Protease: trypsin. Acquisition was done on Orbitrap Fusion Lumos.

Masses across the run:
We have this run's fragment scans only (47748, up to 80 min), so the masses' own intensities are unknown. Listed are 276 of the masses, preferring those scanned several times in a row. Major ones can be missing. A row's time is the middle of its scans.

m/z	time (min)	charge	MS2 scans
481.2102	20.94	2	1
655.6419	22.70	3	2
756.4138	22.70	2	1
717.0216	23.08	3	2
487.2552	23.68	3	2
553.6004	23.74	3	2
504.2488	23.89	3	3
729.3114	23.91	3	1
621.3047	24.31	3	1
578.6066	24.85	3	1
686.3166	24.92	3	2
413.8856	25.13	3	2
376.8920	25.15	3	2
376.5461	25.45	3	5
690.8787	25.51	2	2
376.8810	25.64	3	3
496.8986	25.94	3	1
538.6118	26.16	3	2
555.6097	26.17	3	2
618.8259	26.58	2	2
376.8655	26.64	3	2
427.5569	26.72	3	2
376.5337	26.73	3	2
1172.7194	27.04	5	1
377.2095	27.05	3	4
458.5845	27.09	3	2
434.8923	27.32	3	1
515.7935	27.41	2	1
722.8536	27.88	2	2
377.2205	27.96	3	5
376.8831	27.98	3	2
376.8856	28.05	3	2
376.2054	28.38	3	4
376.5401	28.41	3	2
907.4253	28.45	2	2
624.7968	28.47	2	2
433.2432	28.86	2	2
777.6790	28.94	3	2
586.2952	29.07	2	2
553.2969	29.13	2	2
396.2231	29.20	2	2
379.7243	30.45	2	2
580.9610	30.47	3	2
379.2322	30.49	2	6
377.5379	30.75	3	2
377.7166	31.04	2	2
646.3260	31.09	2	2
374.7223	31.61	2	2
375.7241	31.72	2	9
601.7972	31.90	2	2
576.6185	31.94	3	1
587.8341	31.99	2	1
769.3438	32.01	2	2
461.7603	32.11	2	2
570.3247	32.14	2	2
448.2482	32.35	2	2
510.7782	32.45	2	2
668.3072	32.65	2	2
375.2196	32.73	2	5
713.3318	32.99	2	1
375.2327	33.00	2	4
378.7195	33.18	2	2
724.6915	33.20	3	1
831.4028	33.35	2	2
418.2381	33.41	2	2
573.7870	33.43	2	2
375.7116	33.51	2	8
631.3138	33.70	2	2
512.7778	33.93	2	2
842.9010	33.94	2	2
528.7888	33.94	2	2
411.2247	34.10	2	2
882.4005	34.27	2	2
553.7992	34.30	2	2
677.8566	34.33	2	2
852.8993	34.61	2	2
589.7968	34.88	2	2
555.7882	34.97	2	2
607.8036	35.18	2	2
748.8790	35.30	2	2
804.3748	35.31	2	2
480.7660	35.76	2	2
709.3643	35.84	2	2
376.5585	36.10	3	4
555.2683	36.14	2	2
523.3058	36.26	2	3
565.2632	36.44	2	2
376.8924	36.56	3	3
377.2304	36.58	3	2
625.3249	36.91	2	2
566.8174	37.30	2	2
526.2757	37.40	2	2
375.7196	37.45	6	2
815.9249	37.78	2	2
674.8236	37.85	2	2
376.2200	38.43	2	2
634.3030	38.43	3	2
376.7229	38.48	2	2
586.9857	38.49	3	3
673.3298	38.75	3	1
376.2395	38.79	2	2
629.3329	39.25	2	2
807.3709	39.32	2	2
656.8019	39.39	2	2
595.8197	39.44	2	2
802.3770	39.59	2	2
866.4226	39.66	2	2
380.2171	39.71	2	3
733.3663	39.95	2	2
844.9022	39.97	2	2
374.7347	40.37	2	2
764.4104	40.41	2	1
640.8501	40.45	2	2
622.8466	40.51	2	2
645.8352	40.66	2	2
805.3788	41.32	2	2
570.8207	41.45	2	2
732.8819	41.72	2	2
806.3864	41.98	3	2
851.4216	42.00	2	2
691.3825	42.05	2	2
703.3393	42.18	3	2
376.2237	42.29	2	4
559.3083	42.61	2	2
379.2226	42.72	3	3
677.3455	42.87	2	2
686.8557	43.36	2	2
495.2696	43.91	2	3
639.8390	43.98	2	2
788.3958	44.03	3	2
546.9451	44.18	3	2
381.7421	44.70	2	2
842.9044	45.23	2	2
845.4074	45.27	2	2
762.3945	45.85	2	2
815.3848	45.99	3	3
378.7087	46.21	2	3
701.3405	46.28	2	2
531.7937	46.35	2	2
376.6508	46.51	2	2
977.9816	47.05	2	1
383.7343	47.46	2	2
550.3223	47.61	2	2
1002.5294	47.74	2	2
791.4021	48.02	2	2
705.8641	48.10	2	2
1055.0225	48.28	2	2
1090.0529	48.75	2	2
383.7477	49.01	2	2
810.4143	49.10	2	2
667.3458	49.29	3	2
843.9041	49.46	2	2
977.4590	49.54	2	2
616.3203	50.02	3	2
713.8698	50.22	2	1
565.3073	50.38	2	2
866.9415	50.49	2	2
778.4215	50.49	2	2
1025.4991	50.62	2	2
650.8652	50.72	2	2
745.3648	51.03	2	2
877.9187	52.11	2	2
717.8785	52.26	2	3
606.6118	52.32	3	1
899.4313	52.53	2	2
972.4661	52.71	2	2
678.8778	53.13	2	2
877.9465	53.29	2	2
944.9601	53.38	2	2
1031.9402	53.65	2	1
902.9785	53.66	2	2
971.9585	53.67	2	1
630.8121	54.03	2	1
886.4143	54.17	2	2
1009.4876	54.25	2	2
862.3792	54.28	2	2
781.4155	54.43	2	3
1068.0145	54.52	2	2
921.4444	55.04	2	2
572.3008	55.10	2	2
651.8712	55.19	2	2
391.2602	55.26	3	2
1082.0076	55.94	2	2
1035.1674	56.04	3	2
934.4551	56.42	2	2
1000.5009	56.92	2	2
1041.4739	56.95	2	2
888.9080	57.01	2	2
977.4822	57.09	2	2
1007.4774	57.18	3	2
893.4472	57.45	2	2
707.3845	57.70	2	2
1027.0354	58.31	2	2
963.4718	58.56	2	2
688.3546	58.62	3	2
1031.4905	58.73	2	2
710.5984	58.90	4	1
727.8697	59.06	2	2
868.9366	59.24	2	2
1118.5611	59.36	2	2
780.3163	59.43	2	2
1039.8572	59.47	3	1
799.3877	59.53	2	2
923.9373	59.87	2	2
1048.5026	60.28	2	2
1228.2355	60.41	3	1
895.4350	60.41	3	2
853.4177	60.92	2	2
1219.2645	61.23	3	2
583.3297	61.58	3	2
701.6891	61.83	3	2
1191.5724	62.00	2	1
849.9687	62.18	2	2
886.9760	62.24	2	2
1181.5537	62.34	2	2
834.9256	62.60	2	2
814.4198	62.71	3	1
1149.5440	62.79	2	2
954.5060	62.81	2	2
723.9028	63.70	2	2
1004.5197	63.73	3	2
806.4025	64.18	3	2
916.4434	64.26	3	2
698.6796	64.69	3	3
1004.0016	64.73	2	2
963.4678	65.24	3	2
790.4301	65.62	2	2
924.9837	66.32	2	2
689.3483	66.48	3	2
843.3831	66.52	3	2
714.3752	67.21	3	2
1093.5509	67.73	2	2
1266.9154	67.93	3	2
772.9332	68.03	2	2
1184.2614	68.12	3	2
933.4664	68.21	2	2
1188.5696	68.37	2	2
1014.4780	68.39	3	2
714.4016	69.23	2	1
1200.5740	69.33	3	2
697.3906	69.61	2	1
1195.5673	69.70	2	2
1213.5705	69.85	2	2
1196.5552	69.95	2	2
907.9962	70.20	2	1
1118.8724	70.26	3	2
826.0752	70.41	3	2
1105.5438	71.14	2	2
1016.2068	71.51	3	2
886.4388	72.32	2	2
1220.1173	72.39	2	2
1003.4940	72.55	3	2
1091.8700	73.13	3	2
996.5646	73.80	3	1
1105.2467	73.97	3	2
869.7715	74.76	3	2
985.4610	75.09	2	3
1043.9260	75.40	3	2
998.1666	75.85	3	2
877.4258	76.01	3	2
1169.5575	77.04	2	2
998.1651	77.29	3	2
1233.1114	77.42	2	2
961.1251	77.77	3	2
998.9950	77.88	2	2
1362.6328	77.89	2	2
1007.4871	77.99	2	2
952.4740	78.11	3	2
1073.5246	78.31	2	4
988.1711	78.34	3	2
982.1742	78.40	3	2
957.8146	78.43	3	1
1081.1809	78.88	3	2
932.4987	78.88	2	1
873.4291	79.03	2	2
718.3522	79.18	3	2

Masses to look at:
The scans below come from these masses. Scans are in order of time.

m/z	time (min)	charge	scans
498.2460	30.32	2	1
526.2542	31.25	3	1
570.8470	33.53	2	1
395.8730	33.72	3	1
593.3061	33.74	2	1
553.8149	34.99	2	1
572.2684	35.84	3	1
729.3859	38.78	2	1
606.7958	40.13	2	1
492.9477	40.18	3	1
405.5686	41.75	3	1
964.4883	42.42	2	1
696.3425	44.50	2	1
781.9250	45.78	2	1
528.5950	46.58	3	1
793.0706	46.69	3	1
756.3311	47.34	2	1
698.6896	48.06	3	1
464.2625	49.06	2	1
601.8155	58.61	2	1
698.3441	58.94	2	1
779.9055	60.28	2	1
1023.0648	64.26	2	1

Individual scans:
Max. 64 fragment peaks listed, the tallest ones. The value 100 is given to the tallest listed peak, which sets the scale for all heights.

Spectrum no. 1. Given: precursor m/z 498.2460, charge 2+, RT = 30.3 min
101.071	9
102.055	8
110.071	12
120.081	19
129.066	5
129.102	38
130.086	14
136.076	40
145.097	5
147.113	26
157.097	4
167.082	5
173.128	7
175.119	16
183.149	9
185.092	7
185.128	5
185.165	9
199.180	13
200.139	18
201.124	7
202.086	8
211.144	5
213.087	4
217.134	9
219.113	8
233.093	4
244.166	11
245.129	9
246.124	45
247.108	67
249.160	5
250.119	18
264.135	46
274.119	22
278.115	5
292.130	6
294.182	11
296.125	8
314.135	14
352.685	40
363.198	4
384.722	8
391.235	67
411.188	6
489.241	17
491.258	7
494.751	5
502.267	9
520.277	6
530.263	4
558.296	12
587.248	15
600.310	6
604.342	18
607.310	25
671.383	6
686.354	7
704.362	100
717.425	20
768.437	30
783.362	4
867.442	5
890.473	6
Fragment assignments: 147.113: y1 | 294.182: y2 | 391.235: y3 | 520.277: y4 | 607.310: y5 | 704.362: y6 | 352.685: y6^2 | 292.130: b2 | 129.102: y1-H2O | 130.086: y1-NH3 | 502.267: y4-H2O | 686.354: y6-H2O | 274.119: b2-H2O | 587.248: b5-H2O | 101.071: a1 | 264.135: a2 | 489.241: precursor-H2O^2 | 157.097: int. PS-CO | 167.082: int. PS-H2O | 185.092: int. PS | 217.134: int. PF-CO | 245.129: int. PF | 296.125: int. PSE-H2O | 314.135: int. PSE | 411.188: int. PSEP | 102.055: imm. E | 120.081: imm. F | 136.076: imm. Y
Candidate sequences:
#1 QYPSEPFK (confident)

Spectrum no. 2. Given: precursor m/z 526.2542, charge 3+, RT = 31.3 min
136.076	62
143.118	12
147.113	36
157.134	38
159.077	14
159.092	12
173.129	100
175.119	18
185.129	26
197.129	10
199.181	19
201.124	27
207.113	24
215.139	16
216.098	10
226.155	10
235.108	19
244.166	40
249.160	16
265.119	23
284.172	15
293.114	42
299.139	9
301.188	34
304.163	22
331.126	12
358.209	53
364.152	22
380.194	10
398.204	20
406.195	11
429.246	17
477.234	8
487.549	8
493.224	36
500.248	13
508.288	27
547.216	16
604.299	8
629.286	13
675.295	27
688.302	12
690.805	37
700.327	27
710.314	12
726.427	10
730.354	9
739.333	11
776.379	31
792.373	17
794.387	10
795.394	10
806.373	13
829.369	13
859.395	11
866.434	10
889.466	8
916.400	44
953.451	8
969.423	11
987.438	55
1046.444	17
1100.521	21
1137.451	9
Fragment assignments: 147.113: y1 | 284.172: y2 | 207.113: y3^2 | 500.248: y4 | 629.286: y5 | 700.327: y6 | 829.369: y7 | 916.400: y8 | 987.438: y9 | 1100.521: y10 | 185.129: b2 | 477.234: b4 | 969.423: y9-H2O | 688.302: y12-NH3^2 | 157.134: a2 | 364.152: int. AYE | 406.195: int. YEI | 136.076: imm. Y
Candidate sequences:
#1 IAYEIASEAESEHK (confident)

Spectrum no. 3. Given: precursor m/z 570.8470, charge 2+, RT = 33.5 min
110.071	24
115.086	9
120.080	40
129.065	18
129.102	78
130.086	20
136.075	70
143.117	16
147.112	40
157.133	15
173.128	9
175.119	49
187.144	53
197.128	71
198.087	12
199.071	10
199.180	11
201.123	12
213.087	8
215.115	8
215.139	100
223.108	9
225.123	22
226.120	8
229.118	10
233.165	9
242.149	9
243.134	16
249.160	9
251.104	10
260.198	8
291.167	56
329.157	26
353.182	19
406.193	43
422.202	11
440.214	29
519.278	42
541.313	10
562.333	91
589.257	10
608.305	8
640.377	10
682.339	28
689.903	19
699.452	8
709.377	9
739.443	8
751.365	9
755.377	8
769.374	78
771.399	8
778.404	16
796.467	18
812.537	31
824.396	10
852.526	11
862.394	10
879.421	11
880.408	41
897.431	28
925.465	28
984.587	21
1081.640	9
Fragment assignments: 175.119: y1 | 699.452: y7 | 812.537: y8 | 984.587: y10 | 329.157: b3 | 541.313: b5 | 640.377: b6 | 739.443: b7 | 796.467: b8 | 215.115: y2-NH3 | 562.333: precursor-NH3^2
Candidate sequences:
#1 RGDIVVVGIGR (confident)

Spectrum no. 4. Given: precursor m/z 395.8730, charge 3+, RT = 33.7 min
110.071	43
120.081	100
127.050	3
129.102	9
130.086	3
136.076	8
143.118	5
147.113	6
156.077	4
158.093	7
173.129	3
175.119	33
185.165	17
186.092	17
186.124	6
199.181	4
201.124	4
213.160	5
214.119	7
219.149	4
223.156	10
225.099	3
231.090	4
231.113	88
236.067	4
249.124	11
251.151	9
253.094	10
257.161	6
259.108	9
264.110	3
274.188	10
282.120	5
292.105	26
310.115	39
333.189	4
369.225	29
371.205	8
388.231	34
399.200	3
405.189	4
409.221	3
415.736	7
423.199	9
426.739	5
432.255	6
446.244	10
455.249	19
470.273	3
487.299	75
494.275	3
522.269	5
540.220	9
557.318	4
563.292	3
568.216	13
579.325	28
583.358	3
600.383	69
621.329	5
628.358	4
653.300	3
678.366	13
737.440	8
Fragment assignments: 175.119: y1 | 274.188: y2 | 388.231: y3 | 487.299: y4 | 600.383: y5 | 737.440: y6 | 369.225: y6^2 | 426.739: y7^2 | 455.249: y8^2 | 158.093: y1-NH3 | 257.161: y2-NH3 | 371.205: y3-NH3 | 470.273: y4-NH3 | 583.358: y5-NH3 | 446.244: y8-H2O^2 | 259.108: b2-H2O | 568.216: b5-H2O | 249.124: a2 | 185.165: int. LV-CO | 186.124: int. VN-CO | 213.160: int. LV | 214.119: int. VN | 223.156: int. HL-CO | 225.099: int. DH-CO | 251.151: int. HL | 253.094: int. DH | 310.115: int. GDH | 423.199: int. GDHL | 110.071: imm. H | 120.081: imm. F
Candidate sequences:
#1 EFGDHLVNVR (confident)

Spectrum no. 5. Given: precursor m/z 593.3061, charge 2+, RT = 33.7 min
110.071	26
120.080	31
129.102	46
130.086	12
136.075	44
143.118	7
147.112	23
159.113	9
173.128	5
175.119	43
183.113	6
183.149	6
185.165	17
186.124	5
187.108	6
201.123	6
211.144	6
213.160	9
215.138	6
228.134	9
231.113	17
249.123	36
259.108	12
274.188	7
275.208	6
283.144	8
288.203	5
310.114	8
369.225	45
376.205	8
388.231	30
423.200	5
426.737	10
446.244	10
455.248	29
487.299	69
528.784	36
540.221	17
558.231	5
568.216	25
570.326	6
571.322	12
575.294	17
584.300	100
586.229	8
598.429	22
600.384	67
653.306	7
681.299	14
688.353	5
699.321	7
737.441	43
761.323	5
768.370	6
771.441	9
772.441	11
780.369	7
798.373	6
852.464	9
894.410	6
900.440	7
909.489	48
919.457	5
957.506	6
Same neutral mass as scan 4, in a different charge state and at about the same time. Recurring here: scan 4's y2, y3, y4, y5, y6, y6^2, y7^2 and y8^2.
Fragment assignments: 175.119: y1 | 274.188: y2 | 388.231: y3 | 487.299: y4 | 600.384: y5 | 737.441: y6 | 369.225: y6^2 | 852.464: y7 | 426.737: y7^2 | 909.489: y8 | 455.248: y8^2 | 528.784: y9^2 | 586.229: b5 | 798.373: b7 | 446.244: y8-H2O^2 | 259.108: b2-H2O | 568.216: b5-H2O | 681.299: b6-H2O | 780.369: b7-H2O | 894.410: b8-H2O | 249.123: a2 | 558.231: a5 | 584.300: precursor-H2O^2 | 185.165: int. LV-CO | 213.160: int. LV | 310.114: int. GDH | 423.200: int. GDHL | 110.071: imm. H | 120.080: imm. F
Candidate sequences:
#1 EFGDHLVNVR (confident)

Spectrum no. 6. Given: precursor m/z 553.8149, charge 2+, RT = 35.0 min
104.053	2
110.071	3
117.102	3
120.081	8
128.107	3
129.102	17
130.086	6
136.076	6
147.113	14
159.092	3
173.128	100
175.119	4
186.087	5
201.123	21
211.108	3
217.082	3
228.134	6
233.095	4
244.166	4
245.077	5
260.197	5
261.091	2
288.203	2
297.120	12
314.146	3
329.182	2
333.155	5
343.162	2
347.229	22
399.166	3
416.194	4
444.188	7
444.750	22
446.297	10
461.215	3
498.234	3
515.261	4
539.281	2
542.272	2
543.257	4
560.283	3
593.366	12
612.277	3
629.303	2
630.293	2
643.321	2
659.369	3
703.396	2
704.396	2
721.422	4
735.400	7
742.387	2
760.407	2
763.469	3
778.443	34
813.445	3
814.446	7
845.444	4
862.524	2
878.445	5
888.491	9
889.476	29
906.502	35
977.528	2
Fragment assignments: 147.113: y1 | 260.197: y2 | 347.229: y3 | 446.297: y4 | 593.366: y5 | 721.422: y6 | 778.443: y7 | 906.502: y8 | 201.123: b2 | 329.182: b3 | 760.407: b7 | 129.102: y1-H2O | 130.086: y1-NH3 | 704.396: y6-NH3 | 888.491: y8-H2O | 889.476: y8-NH3 | 444.750: y8-H2O^2 | 643.321: b6-H2O | 742.387: b7-H2O | 173.128: a2 | 186.087: int. QG | 228.134: int. VQ | 314.146: int. QGQ | 333.155: int. GQF | 461.215: int. QGQF | 120.081: imm. F
Candidate sequences:
#1 TVQGQFVSLK (confident)

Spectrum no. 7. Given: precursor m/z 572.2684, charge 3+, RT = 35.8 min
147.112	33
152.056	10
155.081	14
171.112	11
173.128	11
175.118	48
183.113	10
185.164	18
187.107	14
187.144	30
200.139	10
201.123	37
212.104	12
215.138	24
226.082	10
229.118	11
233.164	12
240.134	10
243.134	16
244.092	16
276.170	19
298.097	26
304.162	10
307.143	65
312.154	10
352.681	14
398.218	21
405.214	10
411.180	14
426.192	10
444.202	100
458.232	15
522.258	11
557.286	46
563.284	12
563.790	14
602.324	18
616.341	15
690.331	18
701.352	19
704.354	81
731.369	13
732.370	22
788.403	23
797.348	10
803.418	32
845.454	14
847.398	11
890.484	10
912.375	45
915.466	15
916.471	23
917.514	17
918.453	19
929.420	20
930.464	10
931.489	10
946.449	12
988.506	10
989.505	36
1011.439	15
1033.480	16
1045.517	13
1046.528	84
Fragment assignments: 147.112: y1 | 307.143: y2 | 444.202: y3 | 557.286: y4 | 704.354: y5 | 352.681: y5^2 | 803.418: y6 | 918.453: y7 | 1033.480: y8 | 276.170: b2 | 405.214: b3 | 797.348: b6 | 912.375: b7 | 1011.439: b8 | 426.192: y3-H2O | 398.218: int. FIH | 411.180: int. IHC(+57.02)
Candidate sequences:
#1 FKENYDDVFIHC(+57.02)K (confident)

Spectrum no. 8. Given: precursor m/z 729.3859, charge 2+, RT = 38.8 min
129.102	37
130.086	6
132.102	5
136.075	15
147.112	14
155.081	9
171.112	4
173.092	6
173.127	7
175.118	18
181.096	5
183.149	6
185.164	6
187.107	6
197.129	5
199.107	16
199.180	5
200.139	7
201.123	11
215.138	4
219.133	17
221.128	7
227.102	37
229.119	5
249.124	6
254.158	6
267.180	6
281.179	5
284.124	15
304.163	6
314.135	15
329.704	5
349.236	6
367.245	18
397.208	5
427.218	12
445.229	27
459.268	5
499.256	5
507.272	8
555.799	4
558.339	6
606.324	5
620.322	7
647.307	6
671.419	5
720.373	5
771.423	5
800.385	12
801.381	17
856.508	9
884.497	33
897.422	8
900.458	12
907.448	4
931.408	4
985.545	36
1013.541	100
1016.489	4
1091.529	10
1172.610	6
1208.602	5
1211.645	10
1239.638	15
Fragment assignments: 132.102: y1 | 219.133: y2 | 445.229: y4 | 897.422: y8 | 1091.529: y10 | 367.245: b3 | 329.704: b6^2 | 884.497: b8 | 1013.541: b9 | 507.272: b9^2 | 555.799: b10^2 | 1239.638: b11 | 620.322: b11^2 | 201.123: y2-H2O | 427.218: y4-H2O | 349.236: b3-H2O | 183.149: a2 | 856.508: a8 | 985.545: a9 | 1211.645: a11 | 720.373: precursor-H2O^2 | 199.107: int. PE-CO | 227.102: int. PE | 314.135: int. PES | 647.307: int. PPPPEE
Candidate sequences:
#1 LPRPPPPEEPESL (confident)

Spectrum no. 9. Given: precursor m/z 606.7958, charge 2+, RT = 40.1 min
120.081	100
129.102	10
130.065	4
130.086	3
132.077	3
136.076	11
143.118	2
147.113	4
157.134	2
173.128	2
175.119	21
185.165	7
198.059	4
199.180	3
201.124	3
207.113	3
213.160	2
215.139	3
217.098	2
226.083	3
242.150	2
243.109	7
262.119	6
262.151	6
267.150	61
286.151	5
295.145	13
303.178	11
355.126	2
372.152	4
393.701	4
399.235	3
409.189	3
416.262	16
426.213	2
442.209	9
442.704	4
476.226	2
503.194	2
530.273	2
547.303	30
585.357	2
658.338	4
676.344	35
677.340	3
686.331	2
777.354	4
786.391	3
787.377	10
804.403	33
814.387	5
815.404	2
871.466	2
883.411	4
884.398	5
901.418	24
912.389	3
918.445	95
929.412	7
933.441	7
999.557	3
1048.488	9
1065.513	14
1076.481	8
Fragment assignments: 175.119: y1 | 303.178: y2 | 416.262: y3 | 547.303: y4 | 676.344: y5 | 804.403: y6 | 918.445: y7 | 1065.513: y8 | 295.145: b2 | 409.189: b3 | 286.151: y2-NH3 | 399.235: y3-NH3 | 530.273: y4-NH3 | 658.338: y5-H2O | 786.391: y6-H2O | 787.377: y6-NH3 | 393.701: y6-H2O^2 | 901.418: y7-NH3 | 1048.488: y8-NH3 | 267.150: a2 | 242.150: int. LQ | 243.109: int. NQ | 262.119: int. FN | 372.152: int. NQE | 503.194: int. NQEM | 120.081: imm. F
Candidate sequences:
#1 FFNQEMLQR (confident)

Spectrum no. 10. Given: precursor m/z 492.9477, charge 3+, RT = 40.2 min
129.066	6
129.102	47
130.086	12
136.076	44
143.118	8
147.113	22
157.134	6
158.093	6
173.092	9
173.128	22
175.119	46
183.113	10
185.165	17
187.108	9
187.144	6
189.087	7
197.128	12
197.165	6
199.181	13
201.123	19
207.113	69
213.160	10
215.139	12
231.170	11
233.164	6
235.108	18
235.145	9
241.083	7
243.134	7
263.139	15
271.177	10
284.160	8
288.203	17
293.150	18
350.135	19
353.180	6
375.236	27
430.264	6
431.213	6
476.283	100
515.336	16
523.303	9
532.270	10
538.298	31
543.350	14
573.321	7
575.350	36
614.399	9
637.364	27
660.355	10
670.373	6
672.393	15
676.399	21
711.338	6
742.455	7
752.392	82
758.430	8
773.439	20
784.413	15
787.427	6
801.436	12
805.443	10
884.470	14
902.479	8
Fragment assignments: 175.119: y1 | 288.203: y2 | 375.236: y3 | 476.283: y4 | 575.350: y5 | 676.399: y6 | 805.443: y7 | 430.264: b4 | 543.350: b5 | 672.393: b6 | 801.436: b7 | 902.479: b8 | 158.093: y1-NH3 | 271.177: y2-NH3 | 787.427: y7-H2O | 784.413: b7-NH3 | 884.470: b8-H2O | 773.439: a7 | 431.213: int. STLE
Candidate sequences:
#1 K(+14.02)VSTLEETVTSLR (tentative)
#2 KVSTLE(+14.02)ETVTSLR (doubtful)
The site of the modification is ambiguous.

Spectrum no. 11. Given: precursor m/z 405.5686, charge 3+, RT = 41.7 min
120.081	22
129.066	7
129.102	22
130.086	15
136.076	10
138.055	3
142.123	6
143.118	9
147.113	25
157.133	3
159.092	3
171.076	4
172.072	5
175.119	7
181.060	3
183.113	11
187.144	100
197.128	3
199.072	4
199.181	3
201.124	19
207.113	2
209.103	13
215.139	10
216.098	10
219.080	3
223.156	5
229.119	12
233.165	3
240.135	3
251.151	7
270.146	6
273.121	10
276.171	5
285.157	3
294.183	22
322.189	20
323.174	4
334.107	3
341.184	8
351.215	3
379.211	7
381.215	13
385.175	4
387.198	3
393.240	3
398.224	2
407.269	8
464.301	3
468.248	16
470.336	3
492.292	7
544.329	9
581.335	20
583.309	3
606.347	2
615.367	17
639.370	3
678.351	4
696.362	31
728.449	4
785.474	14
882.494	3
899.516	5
Fragment assignments: 147.113: y1 | 294.183: y2 | 407.269: y3 | 544.329: y4 | 615.367: y5 | 728.449: y6 | 785.474: y7 | 393.240: y7^2 | 899.516: y8 | 215.139: b2 | 129.102: y1-H2O | 130.086: y1-NH3 | 276.171: y2-H2O | 882.494: y8-NH3 | 197.128: b2-H2O | 583.309: b6-NH3 | 187.144: a2 | 172.072: int. NG | 209.103: int. AH | 216.098: int. TN | 223.156: int. HL-CO | 251.151: int. HL | 273.121: int. TNG | 285.157: int. NGI | 322.189: int. IAH | 379.211: int. GIAH | 398.224: int. HLF | 120.081: imm. F
Candidate sequences:
#1 TLTNGIAHLFK (confident)

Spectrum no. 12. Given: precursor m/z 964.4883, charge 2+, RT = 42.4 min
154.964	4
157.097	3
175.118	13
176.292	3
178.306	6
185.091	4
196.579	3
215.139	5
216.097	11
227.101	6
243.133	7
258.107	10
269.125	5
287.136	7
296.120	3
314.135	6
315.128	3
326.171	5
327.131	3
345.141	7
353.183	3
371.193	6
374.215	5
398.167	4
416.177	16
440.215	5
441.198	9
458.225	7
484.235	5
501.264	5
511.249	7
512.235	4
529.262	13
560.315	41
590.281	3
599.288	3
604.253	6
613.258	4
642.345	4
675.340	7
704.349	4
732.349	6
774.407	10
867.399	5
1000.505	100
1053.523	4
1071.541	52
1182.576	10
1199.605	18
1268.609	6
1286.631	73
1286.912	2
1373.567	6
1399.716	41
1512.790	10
Fragment assignments: nothing assigned
Candidate sequences: unknown

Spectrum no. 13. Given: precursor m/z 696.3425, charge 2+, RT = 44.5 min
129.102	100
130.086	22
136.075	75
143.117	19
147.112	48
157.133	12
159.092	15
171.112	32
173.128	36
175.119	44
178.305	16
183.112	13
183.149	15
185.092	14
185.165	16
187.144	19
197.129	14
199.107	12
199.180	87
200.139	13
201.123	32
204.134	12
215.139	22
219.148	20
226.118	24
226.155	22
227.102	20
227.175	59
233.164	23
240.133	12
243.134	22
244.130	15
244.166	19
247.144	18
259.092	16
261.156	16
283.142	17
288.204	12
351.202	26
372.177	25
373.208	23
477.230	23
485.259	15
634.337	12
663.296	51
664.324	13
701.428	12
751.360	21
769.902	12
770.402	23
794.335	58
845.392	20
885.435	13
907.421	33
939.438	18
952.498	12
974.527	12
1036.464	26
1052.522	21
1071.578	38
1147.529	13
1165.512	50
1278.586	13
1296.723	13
Fragment assignments: 147.112: y1 | 261.156: y2 | 477.230: y4 | 663.296: y6 | 794.335: y7 | 907.421: y8 | 1036.464: y9 | 1165.512: y10 | 1278.586: y11 | 227.175: b2 | 485.259: b4 | 129.102: y1-H2O | 130.086: y1-NH3 | 244.130: y2-NH3 | 199.180: a2 | 372.177: int. LEE
Candidate sequences:
#1 LLEEIMGESENK (confident)

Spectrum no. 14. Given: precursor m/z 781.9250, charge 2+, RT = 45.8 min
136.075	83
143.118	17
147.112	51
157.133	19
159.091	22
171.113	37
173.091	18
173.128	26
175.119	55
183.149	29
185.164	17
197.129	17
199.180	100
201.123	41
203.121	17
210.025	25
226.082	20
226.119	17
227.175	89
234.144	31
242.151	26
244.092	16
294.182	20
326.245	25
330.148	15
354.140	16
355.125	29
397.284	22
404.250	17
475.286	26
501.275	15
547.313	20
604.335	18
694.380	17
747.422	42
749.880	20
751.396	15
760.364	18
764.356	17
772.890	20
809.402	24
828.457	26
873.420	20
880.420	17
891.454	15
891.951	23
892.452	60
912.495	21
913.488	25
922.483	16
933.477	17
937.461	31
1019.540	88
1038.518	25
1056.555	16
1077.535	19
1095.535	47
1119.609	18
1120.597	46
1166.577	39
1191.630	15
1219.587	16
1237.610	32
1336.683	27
Fragment assignments: 147.112: y1 | 234.144: y2 | 404.250: y4 | 475.286: y5 | 604.335: y6 | 751.396: y7 | 937.461: y9 | 1038.518: y10 | 1095.535: y11 | 1166.577: y12 | 1237.610: y13 | 1336.683: y14 | 227.175: b2 | 326.245: b3 | 397.284: b4 | 1077.535: y11-H2O | 1219.587: y13-H2O | 199.180: a2 | 242.151: int. VAA
Candidate sequences:
#1 LIVAAGTGEFEAGISK (confident)

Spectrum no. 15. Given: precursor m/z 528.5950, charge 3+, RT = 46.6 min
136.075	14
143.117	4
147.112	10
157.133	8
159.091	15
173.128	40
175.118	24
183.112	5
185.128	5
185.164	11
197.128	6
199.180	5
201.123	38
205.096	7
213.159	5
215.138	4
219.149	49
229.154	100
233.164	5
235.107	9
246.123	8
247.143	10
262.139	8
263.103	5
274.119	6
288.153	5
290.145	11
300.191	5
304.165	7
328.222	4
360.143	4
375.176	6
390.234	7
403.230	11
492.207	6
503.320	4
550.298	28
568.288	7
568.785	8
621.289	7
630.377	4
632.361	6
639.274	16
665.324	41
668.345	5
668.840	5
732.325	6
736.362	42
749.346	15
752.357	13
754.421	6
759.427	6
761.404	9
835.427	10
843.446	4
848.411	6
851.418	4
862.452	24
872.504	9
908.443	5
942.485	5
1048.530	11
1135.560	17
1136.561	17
Fragment assignments: 175.118: y1 | 290.145: y2 | 403.230: y3 | 550.298: y4 | 665.324: y5 | 736.362: y6 | 835.427: y7 | 621.289: b5 | 749.346: b6 | 375.176: b6^2 | 848.411: b7 | 732.325: b6-NH3
Candidate sequences:
#1 TKDFEQVADFIDR (confident)
Another precursor seems to contribute: FGVLFSDDR [z=2] - 205.096: b2 | 304.165: b3 | 492.207: y4 | 639.274: y5 | 752.357: y6 | 908.443: y8

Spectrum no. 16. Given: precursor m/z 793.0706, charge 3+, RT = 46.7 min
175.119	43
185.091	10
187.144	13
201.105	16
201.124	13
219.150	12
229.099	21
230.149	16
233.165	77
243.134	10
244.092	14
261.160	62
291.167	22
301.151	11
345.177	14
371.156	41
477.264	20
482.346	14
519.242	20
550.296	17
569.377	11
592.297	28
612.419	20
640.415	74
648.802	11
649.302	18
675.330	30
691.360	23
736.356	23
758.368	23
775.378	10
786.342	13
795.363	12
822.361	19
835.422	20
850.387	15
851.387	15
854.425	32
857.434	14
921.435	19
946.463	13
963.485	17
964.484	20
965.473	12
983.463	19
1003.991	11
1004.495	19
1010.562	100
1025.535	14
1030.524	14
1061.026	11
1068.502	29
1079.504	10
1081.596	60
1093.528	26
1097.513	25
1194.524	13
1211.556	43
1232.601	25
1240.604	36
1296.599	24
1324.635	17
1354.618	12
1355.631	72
Fragment assignments: nothing assigned
Candidate sequences: no reliable match

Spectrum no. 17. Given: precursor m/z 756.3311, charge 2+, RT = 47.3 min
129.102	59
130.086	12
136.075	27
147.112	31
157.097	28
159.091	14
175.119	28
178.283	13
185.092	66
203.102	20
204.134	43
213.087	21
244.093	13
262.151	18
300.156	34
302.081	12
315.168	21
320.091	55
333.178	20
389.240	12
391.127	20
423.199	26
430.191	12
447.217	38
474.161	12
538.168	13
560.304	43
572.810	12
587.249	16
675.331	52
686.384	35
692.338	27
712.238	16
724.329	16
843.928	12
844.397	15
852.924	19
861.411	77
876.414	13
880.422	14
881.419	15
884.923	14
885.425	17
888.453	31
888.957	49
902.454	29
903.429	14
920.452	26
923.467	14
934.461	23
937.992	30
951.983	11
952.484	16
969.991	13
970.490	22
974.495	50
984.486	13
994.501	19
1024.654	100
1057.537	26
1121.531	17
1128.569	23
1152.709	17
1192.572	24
Fragment assignments: 147.112: y1 | 204.134: y2 | 333.178: y3 | 447.217: y4 | 560.304: y5 | 675.331: y6 | 861.411: y7 | 974.495: y8 | 1121.531: y9 | 1192.572: y10 | 320.091: b3 | 391.127: b4 | 538.168: b5 | 129.102: y1-H2O | 130.086: y1-NH3 | 315.168: y3-H2O | 430.191: y4-NH3 | 1057.537: y9-CH4SO | 1128.569: y10-CH4SO | 302.081: b3-H2O | 587.249: b6-CH4SO | 724.329: precursor-CH4SO^2 | 159.091: imm. W
Candidate sequences:
#1 DGM(+15.99)AM(+15.99)LWDLNEGK (confident)

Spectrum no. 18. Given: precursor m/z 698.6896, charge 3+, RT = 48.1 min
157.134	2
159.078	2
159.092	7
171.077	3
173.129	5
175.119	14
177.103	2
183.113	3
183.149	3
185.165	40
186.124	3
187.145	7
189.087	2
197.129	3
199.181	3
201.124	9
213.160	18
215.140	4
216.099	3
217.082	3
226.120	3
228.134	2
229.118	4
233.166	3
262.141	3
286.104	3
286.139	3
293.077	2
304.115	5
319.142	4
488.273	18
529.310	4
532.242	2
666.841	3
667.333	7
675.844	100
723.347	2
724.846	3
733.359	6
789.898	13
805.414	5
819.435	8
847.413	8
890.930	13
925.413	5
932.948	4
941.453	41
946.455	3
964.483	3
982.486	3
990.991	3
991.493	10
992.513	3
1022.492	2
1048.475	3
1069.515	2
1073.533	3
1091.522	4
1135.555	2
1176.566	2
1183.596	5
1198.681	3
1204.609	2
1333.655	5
Fragment assignments: 175.119: y1 | 819.435: y7 | 488.273: y8^2 | 675.844: y11^2 | 733.359: y12^2 | 789.898: y13^2 | 847.413: y14^2 | 890.930: y15^2 | 941.453: y16^2 | 990.991: y17^2 | 213.160: b2 | 1073.533: y9-NH3 | 1333.655: y11-NH3 | 666.841: y11-H2O^2 | 667.333: y11-NH3^2 | 724.846: y12-NH3^2 | 932.948: y16-NH3^2 | 185.165: a2 | 159.078: int. TG | 171.077: int. TS-H2O | 173.129: int. VT-CO | 183.113: int. VT-H2O | 187.145: int. LT-CO | 189.087: int. TS | 197.129: int. LT-H2O | 201.124: int. VT | 215.140: int. LT | 229.118: int. DI | 286.104: int. TSD-H2O | 304.115: int. TSD
Candidate sequences:
#1 LVTSDIDPYDRPFLTGER (confident)

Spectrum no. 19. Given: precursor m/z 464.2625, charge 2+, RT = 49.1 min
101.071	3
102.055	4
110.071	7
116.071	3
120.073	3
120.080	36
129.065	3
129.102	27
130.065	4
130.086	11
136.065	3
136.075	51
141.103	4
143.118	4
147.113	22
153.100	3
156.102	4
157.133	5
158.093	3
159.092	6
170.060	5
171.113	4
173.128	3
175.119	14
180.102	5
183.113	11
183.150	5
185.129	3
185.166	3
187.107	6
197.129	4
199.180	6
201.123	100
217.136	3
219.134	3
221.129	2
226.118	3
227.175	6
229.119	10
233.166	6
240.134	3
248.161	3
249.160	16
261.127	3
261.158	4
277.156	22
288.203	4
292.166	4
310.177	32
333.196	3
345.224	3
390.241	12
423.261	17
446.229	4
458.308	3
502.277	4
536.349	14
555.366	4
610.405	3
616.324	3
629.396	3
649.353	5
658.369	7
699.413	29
Fragment assignments: nothing assigned
Candidate sequences: not identified

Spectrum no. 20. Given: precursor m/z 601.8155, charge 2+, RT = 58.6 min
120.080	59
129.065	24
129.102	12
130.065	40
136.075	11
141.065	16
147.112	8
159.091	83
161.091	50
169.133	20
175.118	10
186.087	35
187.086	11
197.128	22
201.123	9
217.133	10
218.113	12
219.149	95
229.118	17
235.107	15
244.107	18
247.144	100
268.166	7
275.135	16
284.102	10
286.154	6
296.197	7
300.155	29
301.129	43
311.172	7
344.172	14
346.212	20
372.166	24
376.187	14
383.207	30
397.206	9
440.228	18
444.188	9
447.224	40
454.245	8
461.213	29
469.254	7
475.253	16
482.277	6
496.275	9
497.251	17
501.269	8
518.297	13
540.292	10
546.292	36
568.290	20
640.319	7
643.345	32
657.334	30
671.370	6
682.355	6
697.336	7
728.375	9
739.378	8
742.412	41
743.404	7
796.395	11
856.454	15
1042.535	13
Fragment assignments: 161.091: y2 | 218.113: y3 | 275.135: y4 | 461.213: y5 | 657.334: y7 | 728.375: y8 | 247.144: b2 | 346.212: b3 | 475.253: b4 | 546.292: b5 | 643.345: b6 | 742.412: b7 | 1042.535: b10 | 219.149: a2 | 518.297: a5 | 129.065: int. GA | 169.133: int. PV-CO | 186.087: int. GGA | 197.128: int. PV | 201.123: int. VE-CO | 229.118: int. VE | 244.107: int. WG | 268.166: int. APV | 286.154: int. VW | 300.155: int. VEA | 301.129: int. WGG | 372.166: int. WGGA | 376.187: int. FVE | 383.207: int. PVW | 397.206: int. VEAP | 440.228: int. PVWG | 447.224: int. FVEA | 454.245: int. APVW | 497.251: int. PVWGG | 568.290: int. PVWGGA | 120.080: imm. F | 159.091: imm. W
Candidate sequences:
#1 VFVEAPVWGGAA (confident)

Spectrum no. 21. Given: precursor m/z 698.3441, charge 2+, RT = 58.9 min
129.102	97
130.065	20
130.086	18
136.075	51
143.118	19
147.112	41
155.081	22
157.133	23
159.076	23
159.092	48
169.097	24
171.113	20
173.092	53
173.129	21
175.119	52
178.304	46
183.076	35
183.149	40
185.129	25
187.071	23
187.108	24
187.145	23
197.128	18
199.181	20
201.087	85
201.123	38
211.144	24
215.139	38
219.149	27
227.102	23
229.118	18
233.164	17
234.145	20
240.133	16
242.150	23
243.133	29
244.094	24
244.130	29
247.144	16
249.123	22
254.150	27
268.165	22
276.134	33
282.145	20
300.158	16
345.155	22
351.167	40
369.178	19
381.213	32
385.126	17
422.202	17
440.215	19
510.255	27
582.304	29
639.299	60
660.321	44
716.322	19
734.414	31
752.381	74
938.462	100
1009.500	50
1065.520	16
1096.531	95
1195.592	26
Fragment assignments: 147.112: y1 | 234.145: y2 | 381.213: y3 | 510.255: y4 | 639.299: y5 | 752.381: y6 | 938.462: y7 | 1009.500: y8 | 1096.531: y9 | 1195.592: y10 | 201.087: b2 | 300.158: b3 | 129.102: y1-H2O | 130.086: y1-NH3 | 183.076: b2-H2O | 282.145: b3-H2O | 369.178: b4-H2O | 440.215: b5-H2O | 173.092: a2 | 143.118: int. AV-CO | 159.076: int. SA | 169.097: int. VS-H2O | 171.113: int. AV | 187.108: int. VS | 215.139: int. LE-CO | 243.133: int. LE | 345.155: int. SAW | 159.092: imm. W
Candidate sequences:
#1 EAVSAWLEEFSK (confident)

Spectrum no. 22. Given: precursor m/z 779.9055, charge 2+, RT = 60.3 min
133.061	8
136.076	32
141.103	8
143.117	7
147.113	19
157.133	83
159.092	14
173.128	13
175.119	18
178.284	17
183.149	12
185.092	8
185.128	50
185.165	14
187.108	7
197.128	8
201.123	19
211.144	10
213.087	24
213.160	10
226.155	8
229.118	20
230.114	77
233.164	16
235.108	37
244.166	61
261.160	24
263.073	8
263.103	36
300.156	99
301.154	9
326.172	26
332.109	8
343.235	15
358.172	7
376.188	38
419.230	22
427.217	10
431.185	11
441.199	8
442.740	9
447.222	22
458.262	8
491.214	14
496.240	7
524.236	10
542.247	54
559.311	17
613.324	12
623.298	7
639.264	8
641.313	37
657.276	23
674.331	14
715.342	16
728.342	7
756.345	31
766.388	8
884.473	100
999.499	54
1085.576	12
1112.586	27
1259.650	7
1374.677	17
Fragment assignments: 147.113: y1 | 244.166: y2 | 343.235: y3 | 458.262: y4 | 559.311: y5 | 674.331: y6 | 884.473: y8 | 442.740: y8^2 | 999.499: y9 | 1112.586: y10 | 1259.650: y11 | 1374.677: y12 | 185.128: b2 | 300.156: b3 | 447.222: b4 | 226.155: y2-H2O | 157.133: a2 | 419.230: a4 | 183.149: int. PI-CO | 185.092: int. DP-CO | 197.128: int. VP | 201.123: int. ID-CO | 211.144: int. PI | 213.087: int. DP | 229.118: int. ID | 233.164: int. FL-CO | 235.108: int. DF-CO | 261.160: int. FL | 263.103: int. DF | 326.172: int. LDP | 332.109: int. DTD | 376.188: int. IDF | 427.217: int. PIDT | 441.199: int. DPID | 491.214: int. DFLD | 542.247: int. PIDTD | 641.313: int. PIDTDV
Candidate sequences:
#1 AIDFLDPIDTDVPK (confident)

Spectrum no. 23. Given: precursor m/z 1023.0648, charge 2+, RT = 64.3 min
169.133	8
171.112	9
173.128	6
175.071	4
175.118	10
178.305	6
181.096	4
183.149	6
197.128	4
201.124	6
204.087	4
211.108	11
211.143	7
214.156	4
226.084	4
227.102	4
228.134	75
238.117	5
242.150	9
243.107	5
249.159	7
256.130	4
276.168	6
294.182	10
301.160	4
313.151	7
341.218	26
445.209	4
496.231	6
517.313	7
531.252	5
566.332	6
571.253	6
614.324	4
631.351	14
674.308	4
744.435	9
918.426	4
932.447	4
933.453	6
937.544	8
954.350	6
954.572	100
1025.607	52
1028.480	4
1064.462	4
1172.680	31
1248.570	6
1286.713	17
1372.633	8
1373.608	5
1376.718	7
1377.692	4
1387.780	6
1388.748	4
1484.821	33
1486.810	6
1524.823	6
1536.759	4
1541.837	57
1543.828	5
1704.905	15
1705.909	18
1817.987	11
Fragment assignments: 175.118: y1 | 276.168: y2 | 517.313: y4 | 631.351: y5 | 744.435: y6 | 954.572: y8 | 1025.607: y9 | 1172.680: y10 | 1286.713: y11 | 1484.821: y13 | 1541.837: y14 | 1704.905: y15 | 1817.987: y16 | 228.134: b2 | 341.218: b3 | 614.324: y5-NH3 | 937.544: y8-NH3 | 1524.823: y14-NH3 | 211.108: b2-NH3 | 183.149: int. PI-CO | 211.143: int. PI | 214.156: int. QL-CO | 238.117: int. GPT-H2O | 242.150: int. QL | 243.107: int. NQ | 256.130: int. GPT | 313.151: int. PTN | 531.252: int. PTNFA | 566.332: int. PIINQ | 1705.909: y15 iso1
Candidate sequences:
#1 VQLYGPTNFAPIINQITR (confident)

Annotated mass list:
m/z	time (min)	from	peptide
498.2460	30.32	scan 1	QYPSEPFK
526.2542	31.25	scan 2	IAYEIASEAESEHK
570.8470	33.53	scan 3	RGDIVVVGIGR
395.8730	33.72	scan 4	EFGDHLVNVR
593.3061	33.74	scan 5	EFGDHLVNVR
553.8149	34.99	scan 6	TVQGQFVSLK
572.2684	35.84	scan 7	FKENYDDVFIHC(+57.02)K
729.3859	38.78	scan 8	LPRPPPPEEPESL
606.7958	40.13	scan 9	FFNQEMLQR
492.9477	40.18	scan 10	K(+14.02)VSTLEETVTSLR (uncertain)
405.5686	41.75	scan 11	TLTNGIAHLFK
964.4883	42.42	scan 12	unlabelled
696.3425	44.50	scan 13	LLEEIMGESENK
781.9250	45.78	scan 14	LIVAAGTGEFEAGISK
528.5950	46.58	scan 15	TKDFEQVADFIDR
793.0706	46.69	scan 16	unlabelled
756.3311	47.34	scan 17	DGM(+15.99)AM(+15.99)LWDLNEGK
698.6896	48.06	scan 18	LVTSDIDPYDRPFLTGER
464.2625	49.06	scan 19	unlabelled
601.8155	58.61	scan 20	VFVEAPVWGGAA
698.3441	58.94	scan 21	EAVSAWLEEFSK
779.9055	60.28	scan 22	AIDFLDPIDTDVPK
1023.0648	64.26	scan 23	VQLYGPTNFAPIINQITR